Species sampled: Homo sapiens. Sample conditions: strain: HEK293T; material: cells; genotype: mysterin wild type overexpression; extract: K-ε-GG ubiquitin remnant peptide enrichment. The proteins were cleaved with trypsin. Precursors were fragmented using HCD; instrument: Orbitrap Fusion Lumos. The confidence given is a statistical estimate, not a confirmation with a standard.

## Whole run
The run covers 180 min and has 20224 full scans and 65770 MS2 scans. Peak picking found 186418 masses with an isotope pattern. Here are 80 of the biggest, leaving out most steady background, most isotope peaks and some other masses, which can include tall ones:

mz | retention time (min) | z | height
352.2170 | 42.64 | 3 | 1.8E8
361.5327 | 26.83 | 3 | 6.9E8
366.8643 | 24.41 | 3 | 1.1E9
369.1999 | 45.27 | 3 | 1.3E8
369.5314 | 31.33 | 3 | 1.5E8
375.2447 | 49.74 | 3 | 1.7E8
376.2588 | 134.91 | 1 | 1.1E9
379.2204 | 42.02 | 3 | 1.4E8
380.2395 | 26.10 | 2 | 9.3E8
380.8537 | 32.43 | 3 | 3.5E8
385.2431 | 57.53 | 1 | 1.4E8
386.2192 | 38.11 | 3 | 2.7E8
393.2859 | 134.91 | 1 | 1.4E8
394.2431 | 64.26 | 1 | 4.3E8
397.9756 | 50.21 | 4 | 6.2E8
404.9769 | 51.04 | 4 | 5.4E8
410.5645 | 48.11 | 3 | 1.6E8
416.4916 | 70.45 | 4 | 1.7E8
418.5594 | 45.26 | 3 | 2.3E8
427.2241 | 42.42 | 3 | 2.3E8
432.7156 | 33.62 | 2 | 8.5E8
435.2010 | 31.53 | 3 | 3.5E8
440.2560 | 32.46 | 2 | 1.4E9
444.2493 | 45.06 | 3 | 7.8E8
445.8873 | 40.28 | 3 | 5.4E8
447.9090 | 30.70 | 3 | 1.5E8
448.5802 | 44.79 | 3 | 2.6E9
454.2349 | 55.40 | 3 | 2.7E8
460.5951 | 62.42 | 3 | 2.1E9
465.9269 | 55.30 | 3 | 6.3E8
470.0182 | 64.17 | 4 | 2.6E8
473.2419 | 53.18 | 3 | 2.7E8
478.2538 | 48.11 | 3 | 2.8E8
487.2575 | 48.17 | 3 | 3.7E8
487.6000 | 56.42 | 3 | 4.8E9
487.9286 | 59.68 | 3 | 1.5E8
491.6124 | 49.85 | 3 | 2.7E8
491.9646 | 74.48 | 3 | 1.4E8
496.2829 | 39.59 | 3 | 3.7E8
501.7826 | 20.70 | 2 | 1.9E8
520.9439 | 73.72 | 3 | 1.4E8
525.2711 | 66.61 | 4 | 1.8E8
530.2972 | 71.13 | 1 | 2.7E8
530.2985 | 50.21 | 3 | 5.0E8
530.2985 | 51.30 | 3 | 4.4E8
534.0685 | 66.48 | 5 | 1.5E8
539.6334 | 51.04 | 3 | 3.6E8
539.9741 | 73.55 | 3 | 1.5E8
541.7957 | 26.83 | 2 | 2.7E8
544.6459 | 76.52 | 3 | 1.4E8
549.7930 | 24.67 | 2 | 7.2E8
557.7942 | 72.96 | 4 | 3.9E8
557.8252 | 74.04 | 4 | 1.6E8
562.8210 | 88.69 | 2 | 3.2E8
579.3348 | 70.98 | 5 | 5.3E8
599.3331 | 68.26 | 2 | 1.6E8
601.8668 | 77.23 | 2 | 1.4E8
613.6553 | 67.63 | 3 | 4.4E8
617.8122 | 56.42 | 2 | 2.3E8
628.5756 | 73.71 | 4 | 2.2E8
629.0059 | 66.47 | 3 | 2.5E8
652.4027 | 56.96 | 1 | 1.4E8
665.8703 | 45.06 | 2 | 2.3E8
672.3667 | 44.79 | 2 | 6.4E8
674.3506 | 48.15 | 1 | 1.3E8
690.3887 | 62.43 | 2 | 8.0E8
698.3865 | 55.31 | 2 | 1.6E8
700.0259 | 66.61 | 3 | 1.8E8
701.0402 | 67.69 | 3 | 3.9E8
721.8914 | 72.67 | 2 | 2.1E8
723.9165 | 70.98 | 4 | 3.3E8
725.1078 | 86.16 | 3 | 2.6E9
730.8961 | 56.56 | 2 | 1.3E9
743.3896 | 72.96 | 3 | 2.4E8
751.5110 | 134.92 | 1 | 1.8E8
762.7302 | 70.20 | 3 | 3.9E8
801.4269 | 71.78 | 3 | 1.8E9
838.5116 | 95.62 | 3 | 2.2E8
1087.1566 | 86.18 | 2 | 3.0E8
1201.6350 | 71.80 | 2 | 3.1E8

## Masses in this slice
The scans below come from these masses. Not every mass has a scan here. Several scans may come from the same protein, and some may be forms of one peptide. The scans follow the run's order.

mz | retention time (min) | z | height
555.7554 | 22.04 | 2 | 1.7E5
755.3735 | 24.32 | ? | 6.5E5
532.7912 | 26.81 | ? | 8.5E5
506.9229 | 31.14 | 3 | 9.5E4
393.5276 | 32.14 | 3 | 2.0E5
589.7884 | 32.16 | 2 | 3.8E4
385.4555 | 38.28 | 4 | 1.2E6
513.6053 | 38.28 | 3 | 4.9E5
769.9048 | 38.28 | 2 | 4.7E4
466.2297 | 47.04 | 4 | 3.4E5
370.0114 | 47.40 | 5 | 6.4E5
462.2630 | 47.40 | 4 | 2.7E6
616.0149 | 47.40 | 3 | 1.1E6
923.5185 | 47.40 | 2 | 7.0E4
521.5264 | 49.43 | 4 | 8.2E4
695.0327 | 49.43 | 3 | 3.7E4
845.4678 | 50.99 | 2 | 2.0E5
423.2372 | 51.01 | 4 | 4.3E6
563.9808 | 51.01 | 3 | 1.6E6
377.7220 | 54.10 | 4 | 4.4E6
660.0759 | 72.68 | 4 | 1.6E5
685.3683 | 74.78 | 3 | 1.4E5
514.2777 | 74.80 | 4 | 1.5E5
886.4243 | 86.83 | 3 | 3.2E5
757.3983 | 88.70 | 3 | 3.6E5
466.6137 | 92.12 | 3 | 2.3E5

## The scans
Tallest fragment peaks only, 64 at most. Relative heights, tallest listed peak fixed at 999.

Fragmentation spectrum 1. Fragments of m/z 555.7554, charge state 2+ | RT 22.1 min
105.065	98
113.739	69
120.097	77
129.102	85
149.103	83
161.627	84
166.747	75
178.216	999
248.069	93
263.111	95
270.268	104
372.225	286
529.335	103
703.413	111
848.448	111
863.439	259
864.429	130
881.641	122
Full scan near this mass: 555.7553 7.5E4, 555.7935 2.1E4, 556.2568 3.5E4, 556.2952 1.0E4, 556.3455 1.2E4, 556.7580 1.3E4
Leading candidate: not identified

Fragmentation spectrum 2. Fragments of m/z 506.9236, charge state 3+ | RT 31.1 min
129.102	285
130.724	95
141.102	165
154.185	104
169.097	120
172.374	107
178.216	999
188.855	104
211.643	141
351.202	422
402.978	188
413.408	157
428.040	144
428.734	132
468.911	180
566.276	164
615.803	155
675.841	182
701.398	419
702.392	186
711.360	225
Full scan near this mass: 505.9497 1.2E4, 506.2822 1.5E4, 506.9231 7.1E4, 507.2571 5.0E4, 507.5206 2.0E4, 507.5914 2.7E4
Leading candidate: no confident match

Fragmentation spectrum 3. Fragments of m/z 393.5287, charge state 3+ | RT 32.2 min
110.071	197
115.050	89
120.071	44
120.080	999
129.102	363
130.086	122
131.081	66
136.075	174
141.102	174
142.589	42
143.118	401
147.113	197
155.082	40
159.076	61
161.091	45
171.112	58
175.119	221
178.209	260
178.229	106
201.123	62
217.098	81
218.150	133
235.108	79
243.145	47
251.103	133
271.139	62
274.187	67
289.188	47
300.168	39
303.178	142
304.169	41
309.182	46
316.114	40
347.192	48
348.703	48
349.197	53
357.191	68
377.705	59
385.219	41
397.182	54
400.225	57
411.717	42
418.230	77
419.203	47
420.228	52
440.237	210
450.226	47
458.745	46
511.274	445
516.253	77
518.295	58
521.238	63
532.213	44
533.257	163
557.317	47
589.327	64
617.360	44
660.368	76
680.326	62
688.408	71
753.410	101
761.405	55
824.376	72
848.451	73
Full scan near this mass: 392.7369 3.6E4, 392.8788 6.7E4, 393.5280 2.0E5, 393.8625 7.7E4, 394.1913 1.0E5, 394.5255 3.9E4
Leading candidate: FDYK[GG]AHQR
Confidence in the match: 0.99
Ion assignments:
110.071	197	immonium H
115.050	89	n/a
120.071	44	n/a
120.080	999	immonium F
129.102	363	n/a
130.086	122	n/a
131.081	66	n/a
136.075	174	immonium Y
141.102	174	n/a
142.589	42	n/a
143.118	401	n/a
147.113	197	n/a
155.082	40	n/a
159.076	61	n/a
161.091	45	n/a
171.112	58	n/a
175.119	221	y1
178.209	260	n/a
178.229	106	n/a
201.123	62	n/a
217.098	81	n/a
218.150	133	n/a
235.108	79	a2
243.145	47	n/a
251.103	133	n/a
271.139	62	n/a
274.187	67	n/a
289.188	47	n/a
300.168	39	n/a
303.178	142	y2
304.169	41	n/a
309.182	46	n/a
316.114	40	n/a
347.192	48	n/a
348.703	48	n/a
349.197	53	n/a
357.191	68	n/a
377.705	59	n/a
385.219	41	n/a
397.182	54	n/a
400.225	57	n/a
411.717	42	n/a
418.230	77	n/a
419.203	47	n/a
420.228	52	n/a
440.237	210	y3
450.226	47	y6-NH3 2+
458.745	46	y6 2+
511.274	445	y4
516.253	77	y7 2+
518.295	58	n/a
521.238	63	int. DYK[GG]
532.213	44	n/a
533.257	163	n/a
557.317	47	n/a
589.327	64	n/a
617.360	44	n/a
660.368	76	n/a
680.326	62	n/a
688.408	71	n/a
753.410	101	y5
761.405	55	n/a
824.376	72	n/a
848.451	73	n/a

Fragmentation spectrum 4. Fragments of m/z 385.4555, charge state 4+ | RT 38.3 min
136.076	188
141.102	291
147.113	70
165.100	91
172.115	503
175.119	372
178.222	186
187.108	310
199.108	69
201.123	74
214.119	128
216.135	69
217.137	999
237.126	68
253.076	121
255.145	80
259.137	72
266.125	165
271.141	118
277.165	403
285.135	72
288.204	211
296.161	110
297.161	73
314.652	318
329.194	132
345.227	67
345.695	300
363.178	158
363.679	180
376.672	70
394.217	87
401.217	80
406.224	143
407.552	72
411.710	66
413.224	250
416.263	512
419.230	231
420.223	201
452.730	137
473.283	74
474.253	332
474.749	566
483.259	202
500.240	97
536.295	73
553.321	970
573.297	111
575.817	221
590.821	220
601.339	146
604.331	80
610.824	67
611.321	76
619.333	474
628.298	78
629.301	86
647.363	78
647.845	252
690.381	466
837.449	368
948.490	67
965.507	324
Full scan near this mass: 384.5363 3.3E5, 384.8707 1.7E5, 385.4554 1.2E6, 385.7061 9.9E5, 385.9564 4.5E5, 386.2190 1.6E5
Leading candidate: MISK[GG]QFHHQLR
Confidence in the match: 0.99
Ion assignments:
136.076	188	n/a
141.102	291	n/a
147.113	70	n/a
165.100	91	n/a
172.115	503	n/a
175.119	372	y1
178.222	186	n/a
187.108	310	n/a
199.108	69	n/a
201.123	74	int. IS
214.119	128	n/a
216.135	69	n/a
217.137	999	a2
237.126	68	n/a
253.076	121	n/a
255.145	80	n/a
259.137	72	n/a
266.125	165	int. HQ
271.141	118	n/a
277.165	403	y4 2+
285.135	72	int. FH
288.204	211	y2
296.161	110	n/a
297.161	73	n/a
314.652	318	n/a
329.194	132	n/a
345.227	67	n/a
345.695	300	y5 2+
363.178	158	n/a
363.679	180	n/a
376.672	70	n/a
394.217	87	n/a
401.217	80	n/a
406.224	143	n/a
407.552	72	n/a
411.710	66	n/a
413.224	250	n/a
416.263	512	y3
419.230	231	y6 2+
420.223	201	n/a
452.730	137	n/a
473.283	74	n/a
474.253	332	n/a
474.749	566	y7-NH3 2+
483.259	202	y7 2+
500.240	97	n/a
536.295	73	y4-NH3
553.321	970	y4
573.297	111	n/a
575.817	221	n/a
590.821	220	n/a
601.339	146	n/a
604.331	80	y8 2+
610.824	67	n/a
611.321	76	n/a
619.333	474	n/a
628.298	78	n/a
629.301	86	n/a
647.363	78	n/a
647.845	252	y9 2+
690.381	466	y5
837.449	368	y6
948.490	67	y7-NH3
965.507	324	y7

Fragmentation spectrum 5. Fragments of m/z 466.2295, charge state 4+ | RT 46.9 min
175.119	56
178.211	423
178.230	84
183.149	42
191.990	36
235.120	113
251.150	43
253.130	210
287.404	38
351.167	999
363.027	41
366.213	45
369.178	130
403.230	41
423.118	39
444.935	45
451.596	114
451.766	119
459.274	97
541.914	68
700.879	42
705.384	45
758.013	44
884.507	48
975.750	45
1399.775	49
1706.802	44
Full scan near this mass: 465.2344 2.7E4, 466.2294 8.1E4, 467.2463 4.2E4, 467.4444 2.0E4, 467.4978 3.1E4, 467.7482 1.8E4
Leading candidate: no peptide assigned

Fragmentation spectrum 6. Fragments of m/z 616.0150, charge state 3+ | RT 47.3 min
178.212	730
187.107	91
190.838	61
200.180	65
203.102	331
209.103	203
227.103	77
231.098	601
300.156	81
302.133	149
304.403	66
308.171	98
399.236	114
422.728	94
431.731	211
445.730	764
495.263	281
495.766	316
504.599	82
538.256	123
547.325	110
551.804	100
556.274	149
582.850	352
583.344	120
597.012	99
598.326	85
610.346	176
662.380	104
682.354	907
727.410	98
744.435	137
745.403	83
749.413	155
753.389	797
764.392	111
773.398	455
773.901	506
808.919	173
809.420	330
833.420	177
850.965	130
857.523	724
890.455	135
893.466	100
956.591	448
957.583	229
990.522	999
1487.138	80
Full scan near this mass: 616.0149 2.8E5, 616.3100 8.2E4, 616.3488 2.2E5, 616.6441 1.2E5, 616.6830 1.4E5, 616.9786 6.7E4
Leading candidate: RIEPADAHVLQK[GG]NLK
Confidence in the match: 0.75
Other possibilities: RIEPADAHVLQKNLK[GG], probability 0.15
These differ only in where the modification sits.
Ion assignments under the best match:
178.212	730	n/a
187.107	91	n/a
190.838	61	n/a
200.180	65	n/a
203.102	331	n/a
209.103	203	int. AH
227.103	77	int. EP
231.098	601	n/a
300.156	81	n/a
302.133	149	n/a
304.403	66	n/a
308.171	98	int. AHV
399.236	114	b3
422.728	94	n/a
431.731	211	n/a
445.730	764	b8 2+
495.263	281	b9 2+
495.766	316	b9 2+ M+1
504.599	82	n/a
538.256	123	n/a
547.325	110	y8 2+
551.804	100	b10 2+
556.274	149	n/a
582.850	352	y9 2+
583.344	120	n/a
597.012	99	n/a
598.326	85	n/a
610.346	176	precursor-NH3 3+
662.380	104	n/a
682.354	907	b6
727.410	98	y5-NH3
744.435	137	y5
745.403	83	n/a
749.413	155	n/a
753.389	797	b7
764.392	111	n/a
773.398	455	n/a
773.901	506	n/a
808.919	173	n/a
809.420	330	n/a
833.420	177	n/a
850.965	130	n/a
857.523	724	y6
890.455	135	b8
893.466	100	n/a
956.591	448	y7
957.583	229	n/a
990.522	999	n/a
1487.138	80	n/a

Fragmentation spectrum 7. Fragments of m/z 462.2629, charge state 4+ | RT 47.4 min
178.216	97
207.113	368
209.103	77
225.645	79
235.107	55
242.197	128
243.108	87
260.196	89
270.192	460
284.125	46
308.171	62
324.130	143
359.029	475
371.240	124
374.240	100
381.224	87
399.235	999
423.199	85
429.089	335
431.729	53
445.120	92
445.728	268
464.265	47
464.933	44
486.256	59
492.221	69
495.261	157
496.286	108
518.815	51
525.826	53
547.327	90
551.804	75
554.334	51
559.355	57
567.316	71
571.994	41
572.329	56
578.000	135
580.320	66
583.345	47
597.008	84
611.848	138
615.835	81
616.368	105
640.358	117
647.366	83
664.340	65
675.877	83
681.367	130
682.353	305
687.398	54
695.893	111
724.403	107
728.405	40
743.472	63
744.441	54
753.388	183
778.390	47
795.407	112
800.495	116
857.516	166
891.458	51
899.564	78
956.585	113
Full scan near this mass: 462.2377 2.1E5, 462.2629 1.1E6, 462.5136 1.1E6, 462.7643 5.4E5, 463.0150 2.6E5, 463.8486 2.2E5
Leading candidate: RIEPADAHVLQK[GG]NLK
Confidence in the match: 0.99
Ion assignments:
178.216	97	n/a
207.113	368	n/a
209.103	77	int. AH
225.645	79	n/a
235.107	55	n/a
242.197	128	a2
243.108	87	n/a
260.196	89	y2
270.192	460	b2
284.125	46	int. PAD
308.171	62	int. AHV
324.130	143	int. DAH
359.029	475	n/a
371.240	124	a3
374.240	100	y3
381.224	87	b3-H2O
399.235	999	b3
423.199	85	int. DAHV
429.089	335	n/a
431.729	53	n/a
445.120	92	n/a
445.728	268	b8 2+
464.265	47	n/a
464.933	44	n/a
486.256	59	b9-H2O 2+
492.221	69	int. PADAH
495.261	157	b9 2+
496.286	108	b4
518.815	51	n/a
525.826	53	n/a
547.327	90	y8 2+
551.804	75	b10 2+
554.334	51	n/a
559.355	57	n/a
567.316	71	n/a
571.994	41	n/a
572.329	56	n/a
578.000	135	n/a
580.320	66	n/a
583.345	47	n/a
597.008	84	n/a
611.848	138	n/a
615.835	81	b11 2+
616.368	105	n/a
640.358	117	y10 2+
647.366	83	n/a
664.340	65	b6-H2O
675.877	83	y11 2+
681.367	130	n/a
682.353	305	b6
687.398	54	n/a
695.893	111	n/a
724.403	107	y12 2+
728.405	40	n/a
743.472	63	n/a
744.441	54	y5
753.388	183	b7
778.390	47	n/a
795.407	112	n/a
800.495	116	n/a
857.516	166	y6
891.458	51	n/a
899.564	78	n/a
956.585	113	y7

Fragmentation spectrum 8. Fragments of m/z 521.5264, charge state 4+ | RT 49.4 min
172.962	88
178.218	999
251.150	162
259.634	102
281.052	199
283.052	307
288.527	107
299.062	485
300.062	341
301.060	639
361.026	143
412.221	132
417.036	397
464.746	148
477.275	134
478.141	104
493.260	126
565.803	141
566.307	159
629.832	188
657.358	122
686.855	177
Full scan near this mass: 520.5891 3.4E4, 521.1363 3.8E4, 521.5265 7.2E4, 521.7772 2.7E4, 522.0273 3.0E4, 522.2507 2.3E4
Leading candidate: LHAK[GG]FNQNRPWSETIK
Confidence in the match: 0.90
Ion assignments:
172.962	88	n/a
178.218	999	n/a
251.150	162	b2
259.634	102	n/a
281.052	199	n/a
283.052	307	n/a
288.527	107	n/a
299.062	485	n/a
300.062	341	n/a
301.060	639	n/a
361.026	143	n/a
412.221	132	n/a
417.036	397	n/a
464.746	148	n/a
477.275	134	n/a
478.141	104	n/a
493.260	126	n/a
565.803	141	y9 2+
566.307	159	y9 2+ M+1
629.832	188	y10 2+
657.358	122	n/a
686.855	177	y11 2+

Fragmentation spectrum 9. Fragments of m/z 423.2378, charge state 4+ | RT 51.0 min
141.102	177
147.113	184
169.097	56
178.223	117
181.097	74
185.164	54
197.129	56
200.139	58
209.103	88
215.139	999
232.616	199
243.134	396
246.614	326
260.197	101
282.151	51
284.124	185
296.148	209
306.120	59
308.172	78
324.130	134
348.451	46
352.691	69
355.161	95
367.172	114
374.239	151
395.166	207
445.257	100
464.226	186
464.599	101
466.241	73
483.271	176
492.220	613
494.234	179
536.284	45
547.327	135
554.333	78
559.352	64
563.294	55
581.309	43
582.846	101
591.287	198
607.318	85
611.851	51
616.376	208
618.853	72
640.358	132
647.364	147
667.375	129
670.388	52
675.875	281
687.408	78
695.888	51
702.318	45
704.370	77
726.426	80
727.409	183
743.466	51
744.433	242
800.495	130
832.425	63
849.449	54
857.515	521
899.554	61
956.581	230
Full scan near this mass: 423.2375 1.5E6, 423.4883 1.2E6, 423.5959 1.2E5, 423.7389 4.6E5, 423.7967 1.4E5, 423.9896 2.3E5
Against scan 7, the neutral mass is about 156.10 Da lighter. The peaks in common include that scan's y2, y3, y5, y6, y7, y8 2+, y10 2+ and y11 2+. Shifted by that mass: that scan's b3 to 243.134 (b2 here).
Leading candidate: IEPADAHVLQK[GG]NLK
Confidence in the match: 0.99
Ion assignments:
141.102	177	int. PA-CO
147.113	184	y1
169.097	56	int. PA
178.223	117	n/a
181.097	74	n/a
185.164	54	n/a
197.129	56	n/a
200.139	58	n/a
209.103	88	int. AH
215.139	999	a2
232.616	199	n/a
243.134	396	b2
246.614	326	n/a
260.197	101	y2
282.151	51	n/a
284.124	185	int. PAD
296.148	209	n/a
306.120	59	n/a
308.172	78	int. AHV
324.130	134	int. DAH
348.451	46	n/a
352.691	69	n/a
355.161	95	int. PADA
367.172	114	n/a
374.239	151	y3
395.166	207	int. ADAH
445.257	100	n/a
464.226	186	n/a
464.599	101	n/a
466.241	73	n/a
483.271	176	y12 3+
492.220	613	int. PADAH
494.234	179	n/a
536.284	45	n/a
547.327	135	y8 2+
554.333	78	n/a
559.352	64	n/a
563.294	55	n/a
581.309	43	n/a
582.846	101	y9 2+
591.287	198	int. PADAHV
607.318	85	n/a
611.851	51	n/a
616.376	208	y4
618.853	72	n/a
640.358	132	y10 2+
647.364	147	n/a
667.375	129	n/a
670.388	52	n/a
675.875	281	y11 2+
687.408	78	n/a
695.888	51	n/a
702.318	45	n/a
704.370	77	n/a
726.426	80	n/a
727.409	183	y5-NH3
743.466	51	n/a
744.433	242	y5
800.495	130	n/a
832.425	63	n/a
849.449	54	n/a
857.515	521	y6
899.554	61	n/a
956.581	230	y7

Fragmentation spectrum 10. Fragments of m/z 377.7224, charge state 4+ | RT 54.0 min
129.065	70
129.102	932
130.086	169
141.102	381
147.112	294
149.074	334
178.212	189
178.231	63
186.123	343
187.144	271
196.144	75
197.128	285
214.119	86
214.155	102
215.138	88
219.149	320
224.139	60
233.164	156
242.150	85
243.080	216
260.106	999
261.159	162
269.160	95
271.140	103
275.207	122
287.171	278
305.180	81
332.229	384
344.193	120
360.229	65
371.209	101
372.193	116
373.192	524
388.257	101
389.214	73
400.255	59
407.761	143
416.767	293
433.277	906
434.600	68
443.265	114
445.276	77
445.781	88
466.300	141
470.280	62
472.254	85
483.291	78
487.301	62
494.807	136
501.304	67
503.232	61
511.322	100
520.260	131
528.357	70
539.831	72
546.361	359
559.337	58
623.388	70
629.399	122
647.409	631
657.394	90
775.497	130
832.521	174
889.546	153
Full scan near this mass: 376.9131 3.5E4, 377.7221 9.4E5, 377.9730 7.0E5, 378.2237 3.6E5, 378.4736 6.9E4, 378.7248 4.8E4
Leading candidate: not identified

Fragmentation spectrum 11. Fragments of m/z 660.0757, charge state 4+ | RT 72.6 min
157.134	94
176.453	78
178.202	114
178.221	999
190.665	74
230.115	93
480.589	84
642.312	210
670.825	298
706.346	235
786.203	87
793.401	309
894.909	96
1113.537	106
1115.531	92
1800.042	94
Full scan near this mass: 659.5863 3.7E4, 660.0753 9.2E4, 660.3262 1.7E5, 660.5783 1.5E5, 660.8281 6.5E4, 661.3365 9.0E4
Leading candidate: GTSYK[GG]YEVALAGPALELHNC[Carbamidomethyl]MAK
Confidence in the match: 0.60
Ion assignments:
157.134	94	n/a
176.453	78	n/a
178.202	114	n/a
178.221	999	n/a
190.665	74	n/a
230.115	93	n/a
480.589	84	n/a
642.312	210	y11 2+
670.825	298	y12 2+
706.346	235	y13 2+
786.203	87	n/a
793.401	309	n/a
894.909	96	n/a
1113.537	106	b9
1115.531	92	y9
1800.042	94	n/a

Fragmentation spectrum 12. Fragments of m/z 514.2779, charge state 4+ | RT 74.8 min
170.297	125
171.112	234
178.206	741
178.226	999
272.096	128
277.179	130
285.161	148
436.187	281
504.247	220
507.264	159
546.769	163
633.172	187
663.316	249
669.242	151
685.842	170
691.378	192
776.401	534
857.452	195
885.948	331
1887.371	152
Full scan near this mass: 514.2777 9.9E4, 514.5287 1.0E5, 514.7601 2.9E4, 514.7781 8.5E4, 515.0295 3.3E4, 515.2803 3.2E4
Leading candidate: LGIGTK[GG]MLNHVLNIC[Carbamidomethyl]EK
Confidence in the match: 0.90
Ion assignments:
170.297	125	n/a
171.112	234	b2
178.206	741	n/a
178.226	999	n/a
272.096	128	n/a
277.179	130	n/a
285.161	148	n/a
436.187	281	y3
504.247	220	n/a
507.264	159	n/a
546.769	163	n/a
633.172	187	n/a
663.316	249	y5
669.242	151	n/a
685.842	170	y11 2+
691.378	192	n/a
776.401	534	y6
857.452	195	y13 2+
885.948	331	y14 2+
1887.371	152	n/a

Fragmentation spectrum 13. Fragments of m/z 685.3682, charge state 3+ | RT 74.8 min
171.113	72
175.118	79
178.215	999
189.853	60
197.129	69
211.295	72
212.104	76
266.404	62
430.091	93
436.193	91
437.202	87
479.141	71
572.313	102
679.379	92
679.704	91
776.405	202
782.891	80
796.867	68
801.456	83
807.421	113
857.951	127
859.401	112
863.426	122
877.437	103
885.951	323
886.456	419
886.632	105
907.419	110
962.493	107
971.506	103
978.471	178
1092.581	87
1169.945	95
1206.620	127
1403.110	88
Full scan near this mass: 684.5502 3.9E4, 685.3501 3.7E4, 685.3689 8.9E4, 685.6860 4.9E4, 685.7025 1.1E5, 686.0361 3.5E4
The same neutral mass as scan 12, at another charge and at about the same time. Shared peaks include scan 12's b2, y3, y6 and y14 2+.
Leading candidate: LGIGTK[GG]MLNHVLNIC[Carbamidomethyl]EK
Confidence in the match: 0.85
Ion assignments:
171.113	72	b2
175.118	79	n/a
178.215	999	n/a
189.853	60	n/a
197.129	69	n/a
211.295	72	n/a
212.104	76	n/a
266.404	62	n/a
430.091	93	n/a
436.193	91	y3
437.202	87	n/a
479.141	71	n/a
572.313	102	n/a
679.379	92	n/a
679.704	91	precursor-NH3 3+
776.405	202	y6
782.891	80	n/a
796.867	68	n/a
801.456	83	b14-NH3 2+
807.421	113	n/a
857.951	127	n/a
859.401	112	n/a
863.426	122	n/a
877.437	103	y14-NH3 2+
885.951	323	y14 2+
886.456	419	y14 2+ M+1
886.632	105	n/a
907.419	110	n/a
962.493	107	y16-NH3 2+
971.506	103	n/a
978.471	178	n/a
1092.581	87	n/a
1169.945	95	n/a
1206.620	127	n/a
1403.110	88	n/a

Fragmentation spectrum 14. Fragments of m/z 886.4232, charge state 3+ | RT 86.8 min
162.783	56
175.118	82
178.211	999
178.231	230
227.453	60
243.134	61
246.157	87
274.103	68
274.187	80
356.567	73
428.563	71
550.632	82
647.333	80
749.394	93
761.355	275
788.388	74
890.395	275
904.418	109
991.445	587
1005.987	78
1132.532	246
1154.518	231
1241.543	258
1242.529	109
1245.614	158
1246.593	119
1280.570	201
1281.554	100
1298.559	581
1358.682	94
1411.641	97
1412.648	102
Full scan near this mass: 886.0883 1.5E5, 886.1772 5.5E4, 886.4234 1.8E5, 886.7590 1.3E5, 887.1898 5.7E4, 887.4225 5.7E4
Leading candidate: no reliable match

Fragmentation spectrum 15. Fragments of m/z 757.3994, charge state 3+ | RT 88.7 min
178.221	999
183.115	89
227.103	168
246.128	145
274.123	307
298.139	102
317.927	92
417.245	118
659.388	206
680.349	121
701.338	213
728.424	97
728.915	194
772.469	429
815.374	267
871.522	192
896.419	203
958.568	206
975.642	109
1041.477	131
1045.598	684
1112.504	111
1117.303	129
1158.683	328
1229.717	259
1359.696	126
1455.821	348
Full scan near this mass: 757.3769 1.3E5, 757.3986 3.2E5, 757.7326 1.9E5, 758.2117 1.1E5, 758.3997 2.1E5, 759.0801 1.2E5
Leading candidate: LC[Carbamidomethyl]EQGINPEALSSVIK[GG]ELR
Confidence in the match: 0.99
Ion assignments:
178.221	999	n/a
183.115	89	n/a
227.103	168	int. PE
246.128	145	a2
274.123	307	b2
298.139	102	int. PEA
317.927	92	n/a
417.245	118	y3
659.388	206	y4
680.349	121	n/a
701.338	213	b6
728.424	97	y12 2+
728.915	194	n/a
772.469	429	y5
815.374	267	b7
871.522	192	n/a
896.419	203	n/a
958.568	206	y7
975.642	109	n/a
1041.477	131	b9
1045.598	684	y8
1112.504	111	b10
1117.303	129	n/a
1158.683	328	y9
1229.717	259	y10
1359.696	126	n/a
1455.821	348	y12

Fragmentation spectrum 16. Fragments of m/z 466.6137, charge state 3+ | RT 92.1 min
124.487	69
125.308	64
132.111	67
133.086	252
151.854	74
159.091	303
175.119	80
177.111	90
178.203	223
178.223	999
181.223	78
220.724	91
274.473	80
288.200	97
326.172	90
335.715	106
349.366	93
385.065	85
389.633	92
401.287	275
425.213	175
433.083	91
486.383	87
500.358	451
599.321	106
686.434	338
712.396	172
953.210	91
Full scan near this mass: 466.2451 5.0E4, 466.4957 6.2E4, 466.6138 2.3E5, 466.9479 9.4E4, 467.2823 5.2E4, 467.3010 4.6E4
Leading candidate: GK[GG]LDALWVLLR
Confidence in the match: 0.99
Ion assignments:
124.487	69	n/a
125.308	64	n/a
132.111	67	n/a
133.086	252	n/a
151.854	74	n/a
159.091	303	immonium W
175.119	80	y1
177.111	90	n/a
178.203	223	n/a
178.223	999	n/a
181.223	78	n/a
220.724	91	n/a
274.473	80	n/a
288.200	97	y2
326.172	90	n/a
335.715	106	n/a
349.366	93	n/a
385.065	85	n/a
389.633	92	n/a
401.287	275	y3
425.213	175	n/a
433.083	91	n/a
486.383	87	n/a
500.358	451	y4
599.321	106	b5
686.434	338	y5
712.396	172	b6
953.210	91	n/a

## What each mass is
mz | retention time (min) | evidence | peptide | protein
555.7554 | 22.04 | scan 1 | no label | -
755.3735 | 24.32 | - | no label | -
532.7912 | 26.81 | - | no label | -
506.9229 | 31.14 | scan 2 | no label | -
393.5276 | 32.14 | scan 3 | FDYK[GG]AHQR | EIF3CL (or a close relative)
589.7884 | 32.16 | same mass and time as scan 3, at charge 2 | FDYK[GG]AHQR | EIF3CL (or a close relative)
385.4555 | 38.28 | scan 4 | MISK[GG]QFHHQLR | EIF3CL (or a close relative)
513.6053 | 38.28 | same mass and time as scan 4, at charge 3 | MISK[GG]QFHHQLR | EIF3CL (or a close relative)
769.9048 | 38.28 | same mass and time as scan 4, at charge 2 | MISK[GG]QFHHQLR | EIF3CL (or a close relative)
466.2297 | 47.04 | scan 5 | no label | -
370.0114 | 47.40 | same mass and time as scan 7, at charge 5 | RIEPADAHVLQK[GG]NLK | NAA50
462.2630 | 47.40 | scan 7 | RIEPADAHVLQK[GG]NLK | NAA50
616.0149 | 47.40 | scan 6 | RIEPADAHVLQK[GG]NLK (site uncertain) | NAA50
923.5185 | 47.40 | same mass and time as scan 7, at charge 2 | RIEPADAHVLQK[GG]NLK | NAA50
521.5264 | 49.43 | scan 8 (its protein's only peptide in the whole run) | LHAK[GG]FNQNRPWSETIK | MED1 (rests on one peptide)
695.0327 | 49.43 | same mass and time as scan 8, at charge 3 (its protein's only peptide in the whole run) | LHAK[GG]FNQNRPWSETIK | MED1 (rests on one peptide)
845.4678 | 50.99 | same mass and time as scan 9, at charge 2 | IEPADAHVLQK[GG]NLK | NAA50
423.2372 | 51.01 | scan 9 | IEPADAHVLQK[GG]NLK | NAA50
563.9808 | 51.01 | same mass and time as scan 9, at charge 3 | IEPADAHVLQK[GG]NLK | NAA50
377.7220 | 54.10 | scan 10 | no label | -
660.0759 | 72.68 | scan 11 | GTSYK[GG]YEVALAGPALELHNC[Carbamidomethyl]MAK (uncertain) | BABAM1, if the peptide is right
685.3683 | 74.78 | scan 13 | LGIGTK[GG]MLNHVLNIC[Carbamidomethyl]EK | NAA50
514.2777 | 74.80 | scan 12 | LGIGTK[GG]MLNHVLNIC[Carbamidomethyl]EK | NAA50
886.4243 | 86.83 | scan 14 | no label | -
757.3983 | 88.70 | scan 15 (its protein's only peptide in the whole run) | LC[Carbamidomethyl]EQGINPEALSSVIK[GG]ELR | MZT1 (rests on one peptide)
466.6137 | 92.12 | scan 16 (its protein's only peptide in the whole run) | GK[GG]LDALWVLLR | ANTXR1 (rests on one peptide)

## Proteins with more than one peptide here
- Scans 3 and 4: 2 peptides of Eukaryotic translation initiation factor 3 subunit C-like protein (EIF3CL, B5ME19). These scans cover residues 515-522 and 710-720 of its 914 residues. Each could also come from a close relative.
- Scans 6, 7, 9, 12 and 13: 3 peptides of N-alpha-acetyltransferase 50 (NAA50, Q9GZZ1). These scans cover residues 86-102 and 141-155 of its 169 residues.